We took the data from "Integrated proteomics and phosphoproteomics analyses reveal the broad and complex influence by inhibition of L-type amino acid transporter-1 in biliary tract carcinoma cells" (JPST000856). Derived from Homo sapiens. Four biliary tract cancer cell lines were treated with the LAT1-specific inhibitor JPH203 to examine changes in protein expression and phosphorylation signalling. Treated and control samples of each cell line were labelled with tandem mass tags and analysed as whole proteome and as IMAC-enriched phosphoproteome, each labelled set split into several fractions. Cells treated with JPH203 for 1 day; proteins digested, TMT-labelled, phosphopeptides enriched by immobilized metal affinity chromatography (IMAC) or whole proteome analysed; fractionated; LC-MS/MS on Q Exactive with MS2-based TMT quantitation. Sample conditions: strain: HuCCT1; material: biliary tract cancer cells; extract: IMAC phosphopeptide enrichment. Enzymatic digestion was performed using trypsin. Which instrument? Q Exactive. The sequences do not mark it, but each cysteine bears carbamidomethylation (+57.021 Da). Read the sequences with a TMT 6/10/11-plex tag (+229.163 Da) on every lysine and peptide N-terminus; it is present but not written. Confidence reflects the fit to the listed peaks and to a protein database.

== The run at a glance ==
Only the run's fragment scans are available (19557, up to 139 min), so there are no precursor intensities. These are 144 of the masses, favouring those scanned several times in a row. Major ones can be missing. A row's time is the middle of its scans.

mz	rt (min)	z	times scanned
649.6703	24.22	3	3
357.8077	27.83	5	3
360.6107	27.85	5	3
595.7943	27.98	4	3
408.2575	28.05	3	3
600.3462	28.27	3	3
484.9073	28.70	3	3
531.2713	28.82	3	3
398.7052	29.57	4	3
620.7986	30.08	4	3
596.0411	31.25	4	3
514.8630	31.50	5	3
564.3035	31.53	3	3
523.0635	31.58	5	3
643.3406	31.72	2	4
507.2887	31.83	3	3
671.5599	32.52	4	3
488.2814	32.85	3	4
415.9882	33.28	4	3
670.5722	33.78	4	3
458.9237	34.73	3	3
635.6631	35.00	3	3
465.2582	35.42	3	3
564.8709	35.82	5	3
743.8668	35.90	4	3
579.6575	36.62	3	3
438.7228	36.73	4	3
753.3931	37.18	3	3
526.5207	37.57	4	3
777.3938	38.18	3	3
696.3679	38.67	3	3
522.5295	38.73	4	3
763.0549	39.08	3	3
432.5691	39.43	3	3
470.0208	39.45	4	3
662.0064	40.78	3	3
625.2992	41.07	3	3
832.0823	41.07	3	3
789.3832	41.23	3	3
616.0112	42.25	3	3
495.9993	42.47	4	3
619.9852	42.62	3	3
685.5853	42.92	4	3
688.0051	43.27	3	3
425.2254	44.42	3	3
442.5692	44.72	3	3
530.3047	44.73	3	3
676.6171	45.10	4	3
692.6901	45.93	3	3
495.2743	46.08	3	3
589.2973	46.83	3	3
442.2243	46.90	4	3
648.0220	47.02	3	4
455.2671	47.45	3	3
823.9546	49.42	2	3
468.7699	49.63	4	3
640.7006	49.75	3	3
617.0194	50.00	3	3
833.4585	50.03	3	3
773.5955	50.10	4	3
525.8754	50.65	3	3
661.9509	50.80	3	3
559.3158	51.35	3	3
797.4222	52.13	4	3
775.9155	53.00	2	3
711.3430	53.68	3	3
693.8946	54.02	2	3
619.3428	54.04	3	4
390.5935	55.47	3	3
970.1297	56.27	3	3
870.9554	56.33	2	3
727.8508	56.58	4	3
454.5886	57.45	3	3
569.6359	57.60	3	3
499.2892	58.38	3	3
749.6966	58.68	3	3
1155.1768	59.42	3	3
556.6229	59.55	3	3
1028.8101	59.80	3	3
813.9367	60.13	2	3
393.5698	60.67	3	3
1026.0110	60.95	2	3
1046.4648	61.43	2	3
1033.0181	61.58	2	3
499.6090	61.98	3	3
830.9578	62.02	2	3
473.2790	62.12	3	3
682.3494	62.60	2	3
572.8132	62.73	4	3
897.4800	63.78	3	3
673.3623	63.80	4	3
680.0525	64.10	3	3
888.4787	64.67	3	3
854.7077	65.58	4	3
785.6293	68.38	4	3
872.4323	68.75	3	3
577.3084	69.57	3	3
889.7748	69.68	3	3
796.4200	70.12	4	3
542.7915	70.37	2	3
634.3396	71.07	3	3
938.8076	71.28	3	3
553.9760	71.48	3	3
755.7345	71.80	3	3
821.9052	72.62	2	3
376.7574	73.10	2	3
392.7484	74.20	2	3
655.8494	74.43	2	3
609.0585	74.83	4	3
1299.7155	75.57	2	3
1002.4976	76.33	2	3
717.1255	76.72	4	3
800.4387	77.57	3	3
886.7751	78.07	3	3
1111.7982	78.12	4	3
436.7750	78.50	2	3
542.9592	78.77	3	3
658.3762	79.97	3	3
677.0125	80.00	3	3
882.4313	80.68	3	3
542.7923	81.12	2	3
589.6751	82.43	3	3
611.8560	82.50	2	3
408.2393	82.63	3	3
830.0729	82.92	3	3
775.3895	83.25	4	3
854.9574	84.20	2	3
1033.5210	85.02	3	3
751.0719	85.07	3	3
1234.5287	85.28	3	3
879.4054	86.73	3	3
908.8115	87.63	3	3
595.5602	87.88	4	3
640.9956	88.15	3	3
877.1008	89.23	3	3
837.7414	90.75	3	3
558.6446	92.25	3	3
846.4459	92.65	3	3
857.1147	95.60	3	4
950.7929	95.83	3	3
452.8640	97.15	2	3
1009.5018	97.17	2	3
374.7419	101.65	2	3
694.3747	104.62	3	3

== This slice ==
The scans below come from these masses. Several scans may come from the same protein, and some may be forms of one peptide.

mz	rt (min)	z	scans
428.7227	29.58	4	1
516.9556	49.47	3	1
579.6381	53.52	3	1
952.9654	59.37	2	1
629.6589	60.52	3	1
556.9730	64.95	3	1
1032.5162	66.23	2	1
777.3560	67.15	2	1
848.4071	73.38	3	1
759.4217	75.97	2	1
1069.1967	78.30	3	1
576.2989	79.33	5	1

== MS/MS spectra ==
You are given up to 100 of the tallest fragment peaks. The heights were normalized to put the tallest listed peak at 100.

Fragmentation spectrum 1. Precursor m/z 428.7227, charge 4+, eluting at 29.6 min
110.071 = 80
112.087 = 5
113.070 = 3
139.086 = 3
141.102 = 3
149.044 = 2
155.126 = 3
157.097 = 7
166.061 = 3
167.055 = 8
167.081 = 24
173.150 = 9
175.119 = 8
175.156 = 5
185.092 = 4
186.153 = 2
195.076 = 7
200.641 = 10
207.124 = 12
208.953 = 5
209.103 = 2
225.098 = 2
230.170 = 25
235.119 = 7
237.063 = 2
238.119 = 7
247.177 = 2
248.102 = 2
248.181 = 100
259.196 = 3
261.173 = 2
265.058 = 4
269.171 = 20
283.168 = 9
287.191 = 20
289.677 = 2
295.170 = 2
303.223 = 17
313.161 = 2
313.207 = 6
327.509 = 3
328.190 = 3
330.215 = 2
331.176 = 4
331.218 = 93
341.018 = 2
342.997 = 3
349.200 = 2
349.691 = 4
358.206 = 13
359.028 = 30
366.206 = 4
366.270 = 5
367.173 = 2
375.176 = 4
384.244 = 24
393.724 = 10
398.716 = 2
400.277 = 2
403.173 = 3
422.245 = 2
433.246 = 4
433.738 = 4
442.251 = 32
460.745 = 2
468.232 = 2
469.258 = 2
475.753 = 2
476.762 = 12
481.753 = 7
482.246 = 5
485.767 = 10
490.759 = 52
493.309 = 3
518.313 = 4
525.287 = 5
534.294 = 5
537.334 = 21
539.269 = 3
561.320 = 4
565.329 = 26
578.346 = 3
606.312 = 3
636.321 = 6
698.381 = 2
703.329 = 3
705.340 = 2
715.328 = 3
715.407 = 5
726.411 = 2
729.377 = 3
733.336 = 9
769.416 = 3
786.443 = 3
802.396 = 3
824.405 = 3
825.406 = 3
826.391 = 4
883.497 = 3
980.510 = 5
Candidates, best first: unidentified

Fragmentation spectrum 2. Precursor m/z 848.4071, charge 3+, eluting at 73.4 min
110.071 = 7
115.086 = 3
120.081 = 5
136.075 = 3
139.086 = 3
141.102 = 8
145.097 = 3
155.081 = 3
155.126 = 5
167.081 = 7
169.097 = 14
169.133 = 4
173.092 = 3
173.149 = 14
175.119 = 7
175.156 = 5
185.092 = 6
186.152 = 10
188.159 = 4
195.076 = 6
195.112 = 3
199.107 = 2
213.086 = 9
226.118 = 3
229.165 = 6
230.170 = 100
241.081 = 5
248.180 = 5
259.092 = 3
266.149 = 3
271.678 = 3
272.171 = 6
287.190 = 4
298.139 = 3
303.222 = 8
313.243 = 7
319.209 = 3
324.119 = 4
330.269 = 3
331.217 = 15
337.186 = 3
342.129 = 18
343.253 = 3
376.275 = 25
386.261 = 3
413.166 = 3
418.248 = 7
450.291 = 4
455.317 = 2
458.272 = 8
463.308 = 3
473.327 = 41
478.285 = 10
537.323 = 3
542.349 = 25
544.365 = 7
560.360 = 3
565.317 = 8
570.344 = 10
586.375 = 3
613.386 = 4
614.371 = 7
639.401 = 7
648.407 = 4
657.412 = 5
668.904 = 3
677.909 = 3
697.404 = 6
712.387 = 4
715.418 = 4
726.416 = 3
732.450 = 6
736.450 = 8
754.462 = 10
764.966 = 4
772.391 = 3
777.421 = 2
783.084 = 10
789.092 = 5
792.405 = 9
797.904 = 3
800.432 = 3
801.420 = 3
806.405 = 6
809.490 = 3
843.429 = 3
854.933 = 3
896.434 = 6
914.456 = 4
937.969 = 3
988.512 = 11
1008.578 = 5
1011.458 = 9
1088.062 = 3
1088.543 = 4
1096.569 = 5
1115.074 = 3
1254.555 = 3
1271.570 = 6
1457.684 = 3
Candidates, best first:
- TFSFS[Phospho]DDENKPPS[Phospho]PK: almost certain, 99%
Source protein: Scm-like with four MBT domains protein 1 (SFMBT1, Q9UHJ3)
What each peak is: cleaved tag at 230.17, y2 at 473.33, y3-H3PO4 at 542.35, y1 at 376.28, b1 at 331.22, b2 at 478.29, b7-H3PO4 at 1011.46, y5-H3PO4 at 736.45, b3 at 565.32, a1 at 303.22, y4-H3PO4 at 639.40, b6-H3PO4 at 896.43, b10-H3PO4++ at 806.41, imm F at 120.08, a2 at 450.29, b4 at 712.39, y8-H3PO4++ at 668.90, b9-H3PO4 at 1254.56, b11-H3PO4++ at 854.93, y9-H3PO4++ at 726.42, a3 at 537.32, y3-H3PO4++ at 271.68, y2-H2O at 455.32

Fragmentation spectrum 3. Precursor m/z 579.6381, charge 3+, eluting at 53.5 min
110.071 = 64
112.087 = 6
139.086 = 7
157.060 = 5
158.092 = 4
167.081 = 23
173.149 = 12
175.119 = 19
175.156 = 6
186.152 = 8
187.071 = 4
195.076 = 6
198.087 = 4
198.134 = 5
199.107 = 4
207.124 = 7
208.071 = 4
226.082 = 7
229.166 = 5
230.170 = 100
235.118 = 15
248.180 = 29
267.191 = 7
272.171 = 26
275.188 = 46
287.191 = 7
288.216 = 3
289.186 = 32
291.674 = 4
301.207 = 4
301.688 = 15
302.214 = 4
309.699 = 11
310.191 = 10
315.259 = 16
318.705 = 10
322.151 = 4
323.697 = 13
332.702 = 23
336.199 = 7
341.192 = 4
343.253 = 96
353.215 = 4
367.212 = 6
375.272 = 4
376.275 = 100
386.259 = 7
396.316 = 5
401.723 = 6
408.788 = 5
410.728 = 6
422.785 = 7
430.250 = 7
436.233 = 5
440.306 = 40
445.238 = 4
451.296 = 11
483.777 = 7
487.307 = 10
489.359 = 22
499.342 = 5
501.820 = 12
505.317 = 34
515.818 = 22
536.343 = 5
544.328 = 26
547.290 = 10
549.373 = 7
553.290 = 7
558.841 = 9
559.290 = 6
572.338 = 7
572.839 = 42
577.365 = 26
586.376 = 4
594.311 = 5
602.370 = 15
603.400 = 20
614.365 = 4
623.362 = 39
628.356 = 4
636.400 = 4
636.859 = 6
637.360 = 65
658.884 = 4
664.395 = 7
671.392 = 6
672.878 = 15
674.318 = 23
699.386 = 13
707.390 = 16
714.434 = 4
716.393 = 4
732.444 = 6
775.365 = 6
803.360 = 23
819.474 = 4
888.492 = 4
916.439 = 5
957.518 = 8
Candidates, best first:
- LPHSS[Phospho]SSENIK: highly likely, 85%
- LPHS[Phospho]SSSENIK: less likely, 5%
Source protein: Protein phosphatase Slingshot homolog 2 (SSH2, Q76I76)
What each peak is (top candidate): y1 at 376.28, cleaved tag at 230.17, b1 at 343.25, imm H at 110.07, b2 at 440.31, b3++ at 289.19, b3 at 577.37, b4++ at 332.70, y2 at 489.36, y3 at 603.40, a1 at 315.26, b4-H2O++ at 323.70, a3 at 549.37, b4 at 664.40, b5-H3PO4++ at 367.21, y4 at 732.44, b6-H3PO4++ at 410.73, y4-H2O at 714.43, y5 at 819.47, a4 at 636.40, y6-H2O at 888.49, int. PHS at 322.15, y3-NH3 at 586.38

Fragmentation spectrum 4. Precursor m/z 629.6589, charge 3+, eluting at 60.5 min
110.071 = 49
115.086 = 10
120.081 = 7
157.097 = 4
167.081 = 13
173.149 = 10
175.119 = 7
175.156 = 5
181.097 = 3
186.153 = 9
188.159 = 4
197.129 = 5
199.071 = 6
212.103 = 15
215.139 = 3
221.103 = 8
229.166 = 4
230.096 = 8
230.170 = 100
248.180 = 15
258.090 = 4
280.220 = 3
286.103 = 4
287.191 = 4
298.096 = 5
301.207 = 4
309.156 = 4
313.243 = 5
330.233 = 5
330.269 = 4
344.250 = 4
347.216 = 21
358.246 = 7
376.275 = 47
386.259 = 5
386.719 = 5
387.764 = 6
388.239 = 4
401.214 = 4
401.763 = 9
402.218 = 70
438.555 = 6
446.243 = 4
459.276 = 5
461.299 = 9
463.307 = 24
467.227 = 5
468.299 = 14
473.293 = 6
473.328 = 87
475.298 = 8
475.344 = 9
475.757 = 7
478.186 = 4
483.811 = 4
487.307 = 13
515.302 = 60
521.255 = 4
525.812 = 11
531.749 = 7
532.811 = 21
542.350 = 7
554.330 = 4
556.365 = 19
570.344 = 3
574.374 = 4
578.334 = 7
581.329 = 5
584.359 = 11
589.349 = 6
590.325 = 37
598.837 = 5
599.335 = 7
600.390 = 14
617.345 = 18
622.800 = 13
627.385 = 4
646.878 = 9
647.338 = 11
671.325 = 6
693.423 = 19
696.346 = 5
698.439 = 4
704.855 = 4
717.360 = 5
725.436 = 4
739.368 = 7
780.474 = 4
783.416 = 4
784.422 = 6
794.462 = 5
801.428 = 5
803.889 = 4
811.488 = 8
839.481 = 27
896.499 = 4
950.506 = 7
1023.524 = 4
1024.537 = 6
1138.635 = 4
Candidates, best first:
- GDILPNPCHT[Phospho]PK: almost certain, 99%
Source protein: Protein phosphatase Slingshot homolog 2 (SSH2, Q76I76)
What each peak is: cleaved tag at 230.17, y2 at 473.33, b2 at 402.22, b3 at 515.30, imm H at 110.07, y1 at 376.28, b6 at 839.48, y4-H3PO4++ at 347.22, y3-H3PO4 at 556.37, y4-H3PO4 at 693.42, a3 at 487.31, a6 at 811.49, y6-H3PO4++ at 475.76, y6-H3PO4 at 950.51, b1 at 287.19, b5 at 725.44, int. PNP at 309.16

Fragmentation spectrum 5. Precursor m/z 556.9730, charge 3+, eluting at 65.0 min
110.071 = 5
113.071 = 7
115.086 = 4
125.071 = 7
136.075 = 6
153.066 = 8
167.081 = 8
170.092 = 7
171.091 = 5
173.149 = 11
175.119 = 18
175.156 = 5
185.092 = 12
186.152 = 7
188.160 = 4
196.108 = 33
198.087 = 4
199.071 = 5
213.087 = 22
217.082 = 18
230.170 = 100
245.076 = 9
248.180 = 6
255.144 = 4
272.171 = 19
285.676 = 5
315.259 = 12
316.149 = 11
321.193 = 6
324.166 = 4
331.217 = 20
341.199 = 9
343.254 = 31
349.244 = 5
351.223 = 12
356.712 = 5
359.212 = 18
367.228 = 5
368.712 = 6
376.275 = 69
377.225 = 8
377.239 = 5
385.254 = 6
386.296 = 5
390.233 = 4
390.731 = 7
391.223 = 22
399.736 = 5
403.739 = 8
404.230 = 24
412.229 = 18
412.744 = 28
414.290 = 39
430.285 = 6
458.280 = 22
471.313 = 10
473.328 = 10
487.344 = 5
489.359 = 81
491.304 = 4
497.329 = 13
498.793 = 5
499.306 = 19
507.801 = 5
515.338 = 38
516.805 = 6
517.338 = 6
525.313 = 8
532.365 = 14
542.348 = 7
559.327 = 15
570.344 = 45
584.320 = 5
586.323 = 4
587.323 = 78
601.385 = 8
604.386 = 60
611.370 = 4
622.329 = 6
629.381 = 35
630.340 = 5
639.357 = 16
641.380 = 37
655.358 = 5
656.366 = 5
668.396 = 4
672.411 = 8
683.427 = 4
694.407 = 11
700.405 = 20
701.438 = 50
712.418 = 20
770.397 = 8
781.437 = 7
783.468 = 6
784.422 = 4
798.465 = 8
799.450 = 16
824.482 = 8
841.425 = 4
Candidates, best first:
- LATNT[Phospho]SAPDLK: more likely than not, 80%
- LATNTS[Phospho]APDLK: less likely, 20%
Source protein: Microtubule-associated protein 4 (MAP4, P27816)
What each peak is (top candidate): cleaved tag at 230.17, y2 at 489.36, y1 at 376.28, y3 at 604.39, y4 at 701.44, b2 at 414.29, b3 at 515.34, b4 at 629.38, b1 at 343.25, b5-H3PO4 at 712.42, b6-H3PO4 at 799.45, b3-H2O at 497.33, a1 at 315.26, y4++ at 351.22, a4 at 601.39, a2 at 386.30, a3 at 487.34, b4-H2O at 611.37, y4-H2O at 683.43

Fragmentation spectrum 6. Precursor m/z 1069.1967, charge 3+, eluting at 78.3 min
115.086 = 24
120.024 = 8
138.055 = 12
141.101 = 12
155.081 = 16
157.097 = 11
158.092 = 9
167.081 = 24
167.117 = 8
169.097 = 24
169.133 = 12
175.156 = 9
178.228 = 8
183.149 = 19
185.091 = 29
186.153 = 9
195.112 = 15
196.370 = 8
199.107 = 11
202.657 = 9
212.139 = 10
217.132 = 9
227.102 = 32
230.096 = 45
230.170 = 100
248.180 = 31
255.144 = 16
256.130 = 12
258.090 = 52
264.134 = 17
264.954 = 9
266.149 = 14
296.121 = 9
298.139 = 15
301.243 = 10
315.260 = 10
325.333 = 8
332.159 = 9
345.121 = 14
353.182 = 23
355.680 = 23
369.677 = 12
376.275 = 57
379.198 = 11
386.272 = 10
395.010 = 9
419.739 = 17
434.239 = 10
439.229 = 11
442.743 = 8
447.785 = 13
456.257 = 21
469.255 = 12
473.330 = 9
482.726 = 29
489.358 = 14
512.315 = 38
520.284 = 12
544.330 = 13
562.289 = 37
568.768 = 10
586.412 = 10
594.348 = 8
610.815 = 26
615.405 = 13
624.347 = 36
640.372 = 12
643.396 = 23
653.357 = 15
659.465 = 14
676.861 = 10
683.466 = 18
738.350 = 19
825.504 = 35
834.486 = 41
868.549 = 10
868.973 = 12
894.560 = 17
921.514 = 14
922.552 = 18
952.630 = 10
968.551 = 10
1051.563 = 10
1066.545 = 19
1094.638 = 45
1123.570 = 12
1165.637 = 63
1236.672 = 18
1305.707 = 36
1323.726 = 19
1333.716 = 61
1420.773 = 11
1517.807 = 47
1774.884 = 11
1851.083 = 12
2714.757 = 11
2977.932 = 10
Candidates, best first:
- RGS[Phospho]GAPEAEGPLPCPSPAPFSPLPAPSPR: almost certain, 99%
Source protein: Calcium/calmodulin-dependent protein kinase type II subunit beta (CAMK2B, Q13554)
What each peak is: cleaved tag at 230.17, y11 at 1165.64, y13 at 1333.72, y15 at 1517.81, y8 at 834.49, b3-H3PO4 at 512.32, b10-H3PO4++ at 562.29, y6 at 624.35, b7++ at 482.73, b11-H3PO4++ at 610.82, int. PSPA at 353.18, y4 at 456.26, b9-H3PO4 at 1066.55, b5 at 738.35, y12 at 1236.67, y2-NH3 at 255.14, int. APE at 298.14, int. CPS at 345.12, int. PAP at 266.15, y9 at 921.51, int. SPA at 256.13, b10-H3PO4 at 1123.57, b5-H3PO4 at 640.37, b8-H3PO4++ at 469.26, b5++ at 369.68, y17 at 1774.88, y4-NH3 at 439.23, b1 at 386.27, y10-NH3 at 1051.56, int. PFS at 332.16, y1-NH3 at 158.09

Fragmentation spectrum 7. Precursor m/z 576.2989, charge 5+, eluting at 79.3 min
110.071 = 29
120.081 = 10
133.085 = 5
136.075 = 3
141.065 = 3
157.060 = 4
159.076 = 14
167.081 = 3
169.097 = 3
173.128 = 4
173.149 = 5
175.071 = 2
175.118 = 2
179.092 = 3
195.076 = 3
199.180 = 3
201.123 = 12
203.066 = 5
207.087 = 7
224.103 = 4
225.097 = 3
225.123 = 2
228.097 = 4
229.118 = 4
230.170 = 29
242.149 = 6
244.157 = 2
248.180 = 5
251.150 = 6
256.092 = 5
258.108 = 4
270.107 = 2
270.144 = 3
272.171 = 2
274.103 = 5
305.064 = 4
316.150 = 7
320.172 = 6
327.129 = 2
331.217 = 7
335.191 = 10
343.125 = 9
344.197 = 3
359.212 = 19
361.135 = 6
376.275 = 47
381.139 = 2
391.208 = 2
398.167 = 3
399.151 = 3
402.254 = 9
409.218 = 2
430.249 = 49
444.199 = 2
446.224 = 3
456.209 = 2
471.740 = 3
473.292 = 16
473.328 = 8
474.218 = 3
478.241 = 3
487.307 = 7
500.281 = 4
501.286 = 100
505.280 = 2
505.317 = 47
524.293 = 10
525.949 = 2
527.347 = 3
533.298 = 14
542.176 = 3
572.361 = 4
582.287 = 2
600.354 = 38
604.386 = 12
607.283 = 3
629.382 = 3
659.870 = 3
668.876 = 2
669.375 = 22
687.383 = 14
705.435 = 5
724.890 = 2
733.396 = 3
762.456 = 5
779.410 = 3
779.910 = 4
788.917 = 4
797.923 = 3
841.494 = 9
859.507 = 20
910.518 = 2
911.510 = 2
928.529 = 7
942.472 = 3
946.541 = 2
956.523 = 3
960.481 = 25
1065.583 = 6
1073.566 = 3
Candidates, best first:
- EAAVSASDILQESAIHS[Phospho]PGTVEK: almost certain, 99%
Source protein: Protein CUSTOS (CUSTOS, Q96C57)
What each peak is: b3 at 501.29, b2 at 430.25, y1 at 376.28, y2 at 505.32, b4 at 600.35, cleaved tag at 230.17, imm H at 110.07, b8 at 960.48, b5-H2O at 669.38, y6 at 859.51, b1 at 359.21, a3 at 473.29, int. SA at 159.08, b5 at 687.38, y8-H3PO4++ at 533.30, y3 at 604.39, int. TV at 201.12, a2 at 402.25, y6-H2O at 841.49, y2-H2O at 487.31, a1 at 331.22, int. SDI at 316.15, y7-H3PO4 at 928.53, int. IH at 251.15, int. SASD at 361.14, int. LQ at 242.15, y8-H3PO4 at 1065.58, int. ASD at 274.10, y4 at 705.44, y5 at 762.46, int. ASD-H2O at 256.09, int. SD at 203.07, a4 at 572.36, int. HS[Phospho] at 305.06, int. DI at 229.12, int. TV-CO at 173.13, int. QE at 258.11, b8-H2O at 942.47, b9 at 1073.57, int. SA-H2O at 141.07, y12-H3PO4++ at 733.40, y8++ at 582.29, int. SAIH at 409.22, y11-H3PO4++ at 668.88, y2-H2O++ at 244.16, int. SD-CO at 175.07

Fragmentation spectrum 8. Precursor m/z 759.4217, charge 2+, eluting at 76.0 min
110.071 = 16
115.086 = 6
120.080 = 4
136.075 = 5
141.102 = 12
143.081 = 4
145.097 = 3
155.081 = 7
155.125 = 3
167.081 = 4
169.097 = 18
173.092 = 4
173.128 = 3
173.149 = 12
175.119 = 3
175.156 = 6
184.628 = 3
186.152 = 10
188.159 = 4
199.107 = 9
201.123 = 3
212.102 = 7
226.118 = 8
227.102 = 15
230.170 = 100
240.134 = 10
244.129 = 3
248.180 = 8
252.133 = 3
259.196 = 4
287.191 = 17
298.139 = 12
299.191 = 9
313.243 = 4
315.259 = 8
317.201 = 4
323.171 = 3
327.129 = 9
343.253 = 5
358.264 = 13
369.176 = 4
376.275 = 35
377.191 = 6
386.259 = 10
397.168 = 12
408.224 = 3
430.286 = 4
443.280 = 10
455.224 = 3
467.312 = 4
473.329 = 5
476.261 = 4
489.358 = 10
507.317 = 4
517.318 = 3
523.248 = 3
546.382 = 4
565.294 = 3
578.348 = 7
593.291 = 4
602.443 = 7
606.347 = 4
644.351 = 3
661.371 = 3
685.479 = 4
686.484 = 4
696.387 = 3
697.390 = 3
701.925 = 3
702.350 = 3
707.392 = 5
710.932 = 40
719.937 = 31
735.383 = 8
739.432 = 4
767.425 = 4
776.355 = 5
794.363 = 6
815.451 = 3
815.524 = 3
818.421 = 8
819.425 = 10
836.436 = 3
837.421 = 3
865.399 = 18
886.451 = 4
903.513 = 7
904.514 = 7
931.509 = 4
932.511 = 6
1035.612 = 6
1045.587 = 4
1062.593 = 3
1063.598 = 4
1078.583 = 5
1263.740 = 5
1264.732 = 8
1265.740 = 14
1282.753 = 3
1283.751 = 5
Candidates, best first:
- GVGYET[Phospho]ILK: almost certain, 99%
Source protein: G-protein coupled receptor family C group 5 member C (GPRC5C, Q9NQ84)
What each peak is: cleaved tag at 230.17, y1 at 376.28, b1 at 287.19, a2 at 358.26, y2 at 489.36, b2 at 386.26, b3 at 443.28, b6-H3PO4 at 818.42, b5 at 735.38, y3 at 602.44, a4 at 578.35, imm Y at 136.08, a5 at 707.39, b7-H3PO4 at 931.51, a1 at 259.20, b4 at 606.35, y4-H3PO4 at 685.48

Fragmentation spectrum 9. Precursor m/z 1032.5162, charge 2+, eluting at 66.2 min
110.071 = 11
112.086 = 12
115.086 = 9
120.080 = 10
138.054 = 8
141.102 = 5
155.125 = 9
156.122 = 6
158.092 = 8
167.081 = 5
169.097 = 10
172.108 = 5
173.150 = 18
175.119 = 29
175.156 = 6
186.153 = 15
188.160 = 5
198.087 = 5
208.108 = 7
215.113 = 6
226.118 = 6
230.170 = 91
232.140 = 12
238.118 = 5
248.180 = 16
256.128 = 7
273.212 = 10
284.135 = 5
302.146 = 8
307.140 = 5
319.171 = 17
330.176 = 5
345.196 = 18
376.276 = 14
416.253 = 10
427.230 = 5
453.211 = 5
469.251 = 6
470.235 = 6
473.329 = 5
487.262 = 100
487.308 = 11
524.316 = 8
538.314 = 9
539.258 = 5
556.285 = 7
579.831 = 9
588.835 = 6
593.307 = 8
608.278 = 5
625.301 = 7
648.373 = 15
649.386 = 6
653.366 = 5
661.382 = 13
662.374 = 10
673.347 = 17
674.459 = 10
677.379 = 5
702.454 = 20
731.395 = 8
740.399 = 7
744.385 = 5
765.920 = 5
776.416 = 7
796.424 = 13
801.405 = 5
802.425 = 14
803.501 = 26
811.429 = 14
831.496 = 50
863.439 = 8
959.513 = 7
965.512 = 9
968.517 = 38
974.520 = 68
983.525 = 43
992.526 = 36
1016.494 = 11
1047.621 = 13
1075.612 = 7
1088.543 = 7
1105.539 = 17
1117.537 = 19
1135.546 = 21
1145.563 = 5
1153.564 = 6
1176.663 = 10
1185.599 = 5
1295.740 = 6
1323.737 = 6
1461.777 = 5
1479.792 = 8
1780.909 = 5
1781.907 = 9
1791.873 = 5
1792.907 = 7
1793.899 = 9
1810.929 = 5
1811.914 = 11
Candidates, best first:
- DKEPFTFSS[Phospho]PASGR: almost certain, 98%
Source protein: Transcription initiation factor TFIID subunit 2 (TAF2, Q6P1X5)
What each peak is: y5 at 487.26, cleaved tag at 230.17, b3 at 831.50, precursor-H3PO4++ at 983.53, y1 at 175.12, a3 at 803.50, y11-H3PO4 at 1135.55, b2 at 702.45, b1 at 345.20, y3 at 319.17, y13-H3PO4++ at 811.43, a5 at 1047.62, y2 at 232.14, imm R-NH3 at 112.09, a2 at 674.46, imm F at 120.08, b6 at 1176.66, b7++ at 662.37, y1-NH3 at 158.09, b9-H3PO4 at 1479.79, y3-NH3 at 302.15, b9-H3PO4++ at 740.40, int. PAS at 256.13, b5 at 1075.61, y6-H3PO4 at 556.29, y2-NH3 at 215.11, y5-NH3 at 470.24, b7 at 1323.74, a7 at 1295.74, y5-H2O at 469.25, b7-H2O++ at 653.37, int. PAS-H2O at 238.12

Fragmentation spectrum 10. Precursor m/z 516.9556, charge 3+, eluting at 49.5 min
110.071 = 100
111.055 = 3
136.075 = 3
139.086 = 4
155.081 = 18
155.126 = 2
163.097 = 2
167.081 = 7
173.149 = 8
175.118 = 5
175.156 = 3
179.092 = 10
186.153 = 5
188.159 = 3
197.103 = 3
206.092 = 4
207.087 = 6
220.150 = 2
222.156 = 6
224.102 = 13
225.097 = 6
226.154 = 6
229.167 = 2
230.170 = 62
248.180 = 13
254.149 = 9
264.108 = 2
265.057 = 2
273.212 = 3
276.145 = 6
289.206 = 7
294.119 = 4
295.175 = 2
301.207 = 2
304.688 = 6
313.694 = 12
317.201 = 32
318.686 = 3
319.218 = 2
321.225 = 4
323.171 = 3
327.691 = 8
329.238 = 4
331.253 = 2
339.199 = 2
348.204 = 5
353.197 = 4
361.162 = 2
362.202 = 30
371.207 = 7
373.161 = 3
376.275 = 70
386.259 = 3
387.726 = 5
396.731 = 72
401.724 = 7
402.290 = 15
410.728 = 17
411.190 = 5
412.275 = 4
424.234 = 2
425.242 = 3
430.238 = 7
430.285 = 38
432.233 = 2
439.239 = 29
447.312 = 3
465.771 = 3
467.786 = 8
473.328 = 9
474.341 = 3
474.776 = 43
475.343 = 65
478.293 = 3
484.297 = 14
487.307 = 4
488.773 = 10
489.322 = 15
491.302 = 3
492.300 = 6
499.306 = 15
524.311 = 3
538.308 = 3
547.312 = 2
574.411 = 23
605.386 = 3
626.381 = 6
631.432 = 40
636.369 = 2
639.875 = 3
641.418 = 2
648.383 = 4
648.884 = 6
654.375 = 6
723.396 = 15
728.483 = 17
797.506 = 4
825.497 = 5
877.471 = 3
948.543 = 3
Candidates, best first:
- SLSHS[Phospho]PGVVK: almost certain, 99%
Source protein: Protein phosphatase Slingshot homolog 2 (SSH2, Q76I76)
What each peak is: imm H at 110.07, y1 at 376.28, y2 at 475.34, cleaved tag at 230.17, y4 at 631.43, b2 at 430.29, b1 at 317.20, b5-H3PO4++ at 362.20, b7-H3PO4++ at 439.24, y3 at 574.41, int. PG at 155.08, b6-H3PO4++ at 410.73, y5 at 728.48, b3-H2O at 499.31, a3 at 489.32, b5-H3PO4 at 723.40, a2 at 402.29, precursor-H3PO4+++ at 484.30, b8-H3PO4++ at 488.77, int. PGV at 254.15, y7-H3PO4++ at 467.79, b4++ at 327.69, a1 at 289.21, a4 at 626.38, int. SH-H2O at 207.09, int. SH at 225.10, b4 at 654.38, b5++ at 411.19, b2-H2O at 412.28, y6-H3PO4 at 797.51, b9-H3PO4++ at 538.31, b4-H2O++ at 318.69, int. SH-CO at 197.10, b7-H3PO4 at 877.47, int. S[Phospho]P at 265.06, b4-H2O at 636.37

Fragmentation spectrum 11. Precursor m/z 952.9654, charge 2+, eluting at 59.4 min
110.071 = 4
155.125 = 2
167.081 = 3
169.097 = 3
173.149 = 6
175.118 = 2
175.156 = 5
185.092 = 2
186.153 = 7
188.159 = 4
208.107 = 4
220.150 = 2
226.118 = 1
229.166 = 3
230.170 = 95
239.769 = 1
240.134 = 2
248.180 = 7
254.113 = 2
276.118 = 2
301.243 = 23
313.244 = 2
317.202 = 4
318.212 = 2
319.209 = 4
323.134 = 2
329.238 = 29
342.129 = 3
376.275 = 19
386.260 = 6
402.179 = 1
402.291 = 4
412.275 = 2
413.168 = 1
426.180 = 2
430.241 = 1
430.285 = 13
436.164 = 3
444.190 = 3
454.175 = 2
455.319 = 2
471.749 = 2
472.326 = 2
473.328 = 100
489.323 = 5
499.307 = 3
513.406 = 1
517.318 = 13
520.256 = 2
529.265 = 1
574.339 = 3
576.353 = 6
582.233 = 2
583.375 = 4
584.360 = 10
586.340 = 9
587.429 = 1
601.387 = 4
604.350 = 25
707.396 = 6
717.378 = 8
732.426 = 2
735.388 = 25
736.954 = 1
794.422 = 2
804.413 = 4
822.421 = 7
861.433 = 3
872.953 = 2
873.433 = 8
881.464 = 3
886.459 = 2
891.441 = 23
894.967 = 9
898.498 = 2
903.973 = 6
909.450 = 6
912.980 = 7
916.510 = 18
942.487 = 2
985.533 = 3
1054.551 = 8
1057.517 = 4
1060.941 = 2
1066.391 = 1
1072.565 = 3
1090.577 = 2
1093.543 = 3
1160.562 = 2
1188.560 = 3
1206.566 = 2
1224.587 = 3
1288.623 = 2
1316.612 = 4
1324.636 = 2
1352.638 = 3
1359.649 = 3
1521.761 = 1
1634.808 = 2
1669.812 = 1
Candidates, best first:
- VTSSMSS[Phospho]PSMQPK: highly likely, 95%
Source protein: Liprin-alpha-1 (PPFIA1, Q13136)
What each peak is: y2 at 473.33, cleaved tag at 230.17, b1 at 329.24, b4 at 604.35, b5 at 735.39, a1 at 301.24, b7-H3PO4 at 891.44, y1 at 376.28, y6 at 916.51, b3 at 517.32, b2 at 430.29, y3-NH3 at 584.36, b4-H2O at 586.34, b5-H2O at 717.38, b6 at 822.42, a4 at 576.35, precursor-H3PO4++ at 903.97, a5 at 707.40, a3 at 489.32, y3 at 601.39, y3-H2O at 583.38, b6-H2O at 804.41, a2 at 402.29, b3-H2O at 499.31, y8-H3PO4 at 1072.57, int. PS-H2O at 167.08, int. PSMQ at 444.19, y7-H3PO4 at 985.53, y6-H2O at 898.50, y4 at 732.43, b10-H3PO4 at 1206.57, b2-H2O at 412.28, int. PS at 185.09, y2-H2O at 455.32, int. TSS at 276.12, a6 at 794.42, int. QP at 226.12

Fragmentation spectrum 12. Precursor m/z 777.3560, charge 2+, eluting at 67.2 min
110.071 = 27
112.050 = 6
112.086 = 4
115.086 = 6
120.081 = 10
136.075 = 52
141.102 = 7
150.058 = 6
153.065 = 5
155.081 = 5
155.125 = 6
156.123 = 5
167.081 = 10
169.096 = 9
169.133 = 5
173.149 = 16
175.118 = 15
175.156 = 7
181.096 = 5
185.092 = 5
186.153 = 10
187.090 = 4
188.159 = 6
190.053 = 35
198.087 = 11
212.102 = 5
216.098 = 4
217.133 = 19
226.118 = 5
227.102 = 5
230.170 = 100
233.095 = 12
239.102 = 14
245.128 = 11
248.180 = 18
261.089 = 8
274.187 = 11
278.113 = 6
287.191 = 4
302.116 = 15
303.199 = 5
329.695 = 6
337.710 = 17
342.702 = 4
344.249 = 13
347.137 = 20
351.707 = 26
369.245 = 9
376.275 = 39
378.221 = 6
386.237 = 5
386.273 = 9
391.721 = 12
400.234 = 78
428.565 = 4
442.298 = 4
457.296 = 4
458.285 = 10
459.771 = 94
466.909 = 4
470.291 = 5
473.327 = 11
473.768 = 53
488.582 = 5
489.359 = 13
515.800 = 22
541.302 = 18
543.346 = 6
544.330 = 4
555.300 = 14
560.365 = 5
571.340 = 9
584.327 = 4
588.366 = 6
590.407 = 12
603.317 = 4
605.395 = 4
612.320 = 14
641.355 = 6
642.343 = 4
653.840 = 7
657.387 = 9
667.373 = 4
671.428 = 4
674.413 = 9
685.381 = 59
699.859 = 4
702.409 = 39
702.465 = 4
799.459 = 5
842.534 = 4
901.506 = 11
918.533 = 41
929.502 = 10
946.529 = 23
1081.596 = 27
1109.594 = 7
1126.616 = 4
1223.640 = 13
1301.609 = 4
Candidates, best first:
- RTTNPFYNT[Phospho]M: almost certain, 99%
Source protein: Protein phosphatase Slingshot homolog 2 (SSH2, Q76I76)
What each peak is: cleaved tag at 230.17, b5++ at 400.23, b4-NH3 at 685.38, b6++ at 473.77, imm Y at 136.08, a6 at 918.53, b4 at 702.41, a7 at 1081.60, b6 at 946.53, y3-H3PO4 at 347.14, b8++ at 612.32, b7++ at 555.30, b8 at 1223.64, y2-H3PO4 at 233.10, b5-NH3++ at 391.72, b6-NH3 at 929.50, imm F at 120.08, b1 at 386.27, a4 at 674.41, b3-NH3 at 571.34, b7 at 1109.59, b9-H3PO4++ at 653.84, y1 at 150.06, b3 at 588.37, b2-NH3 at 470.29, b5 at 799.46, a3 at 560.37, b8-H2O++ at 603.32, imm R-NH3 at 112.09

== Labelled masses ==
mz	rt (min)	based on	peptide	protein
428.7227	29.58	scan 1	no label	-
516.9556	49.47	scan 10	SLSHS[Phospho]PGVVK	SSH2
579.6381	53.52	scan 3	LPHSS[Phospho]SSENIK (site uncertain)	SSH2
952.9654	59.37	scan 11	VTSSMSS[Phospho]PSMQPK	PPFIA1
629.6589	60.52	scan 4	GDILPNPCHT[Phospho]PK	SSH2
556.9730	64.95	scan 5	LATNT[Phospho]SAPDLK (site uncertain)	MAP4
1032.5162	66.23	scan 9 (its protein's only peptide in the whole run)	DKEPFTFSS[Phospho]PASGR	TAF2 (rests on one peptide)
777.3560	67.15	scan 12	RTTNPFYNT[Phospho]M	SSH2
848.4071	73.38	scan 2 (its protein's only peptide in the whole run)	TFSFS[Phospho]DDENKPPS[Phospho]PK	SFMBT1 (rests on one peptide)
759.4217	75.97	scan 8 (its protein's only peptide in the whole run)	GVGYET[Phospho]ILK	GPRC5C (rests on one peptide)
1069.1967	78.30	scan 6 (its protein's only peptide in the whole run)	RGS[Phospho]GAPEAEGPLPCPSPAPFSPLPAPSPR	CAMK2B (rests on one peptide)
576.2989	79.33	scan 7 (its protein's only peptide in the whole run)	EAAVSASDILQESAIHS[Phospho]PGTVEK	CUSTOS (rests on one peptide)

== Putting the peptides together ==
- Scans 3, 4, 10 and 12: 4 peptides of Protein phosphatase Slingshot homolog 2 (SSH2, Q76I76). These scans cover residues 770-781, 1212-1232 and 1414-1423 of its 1423 residues.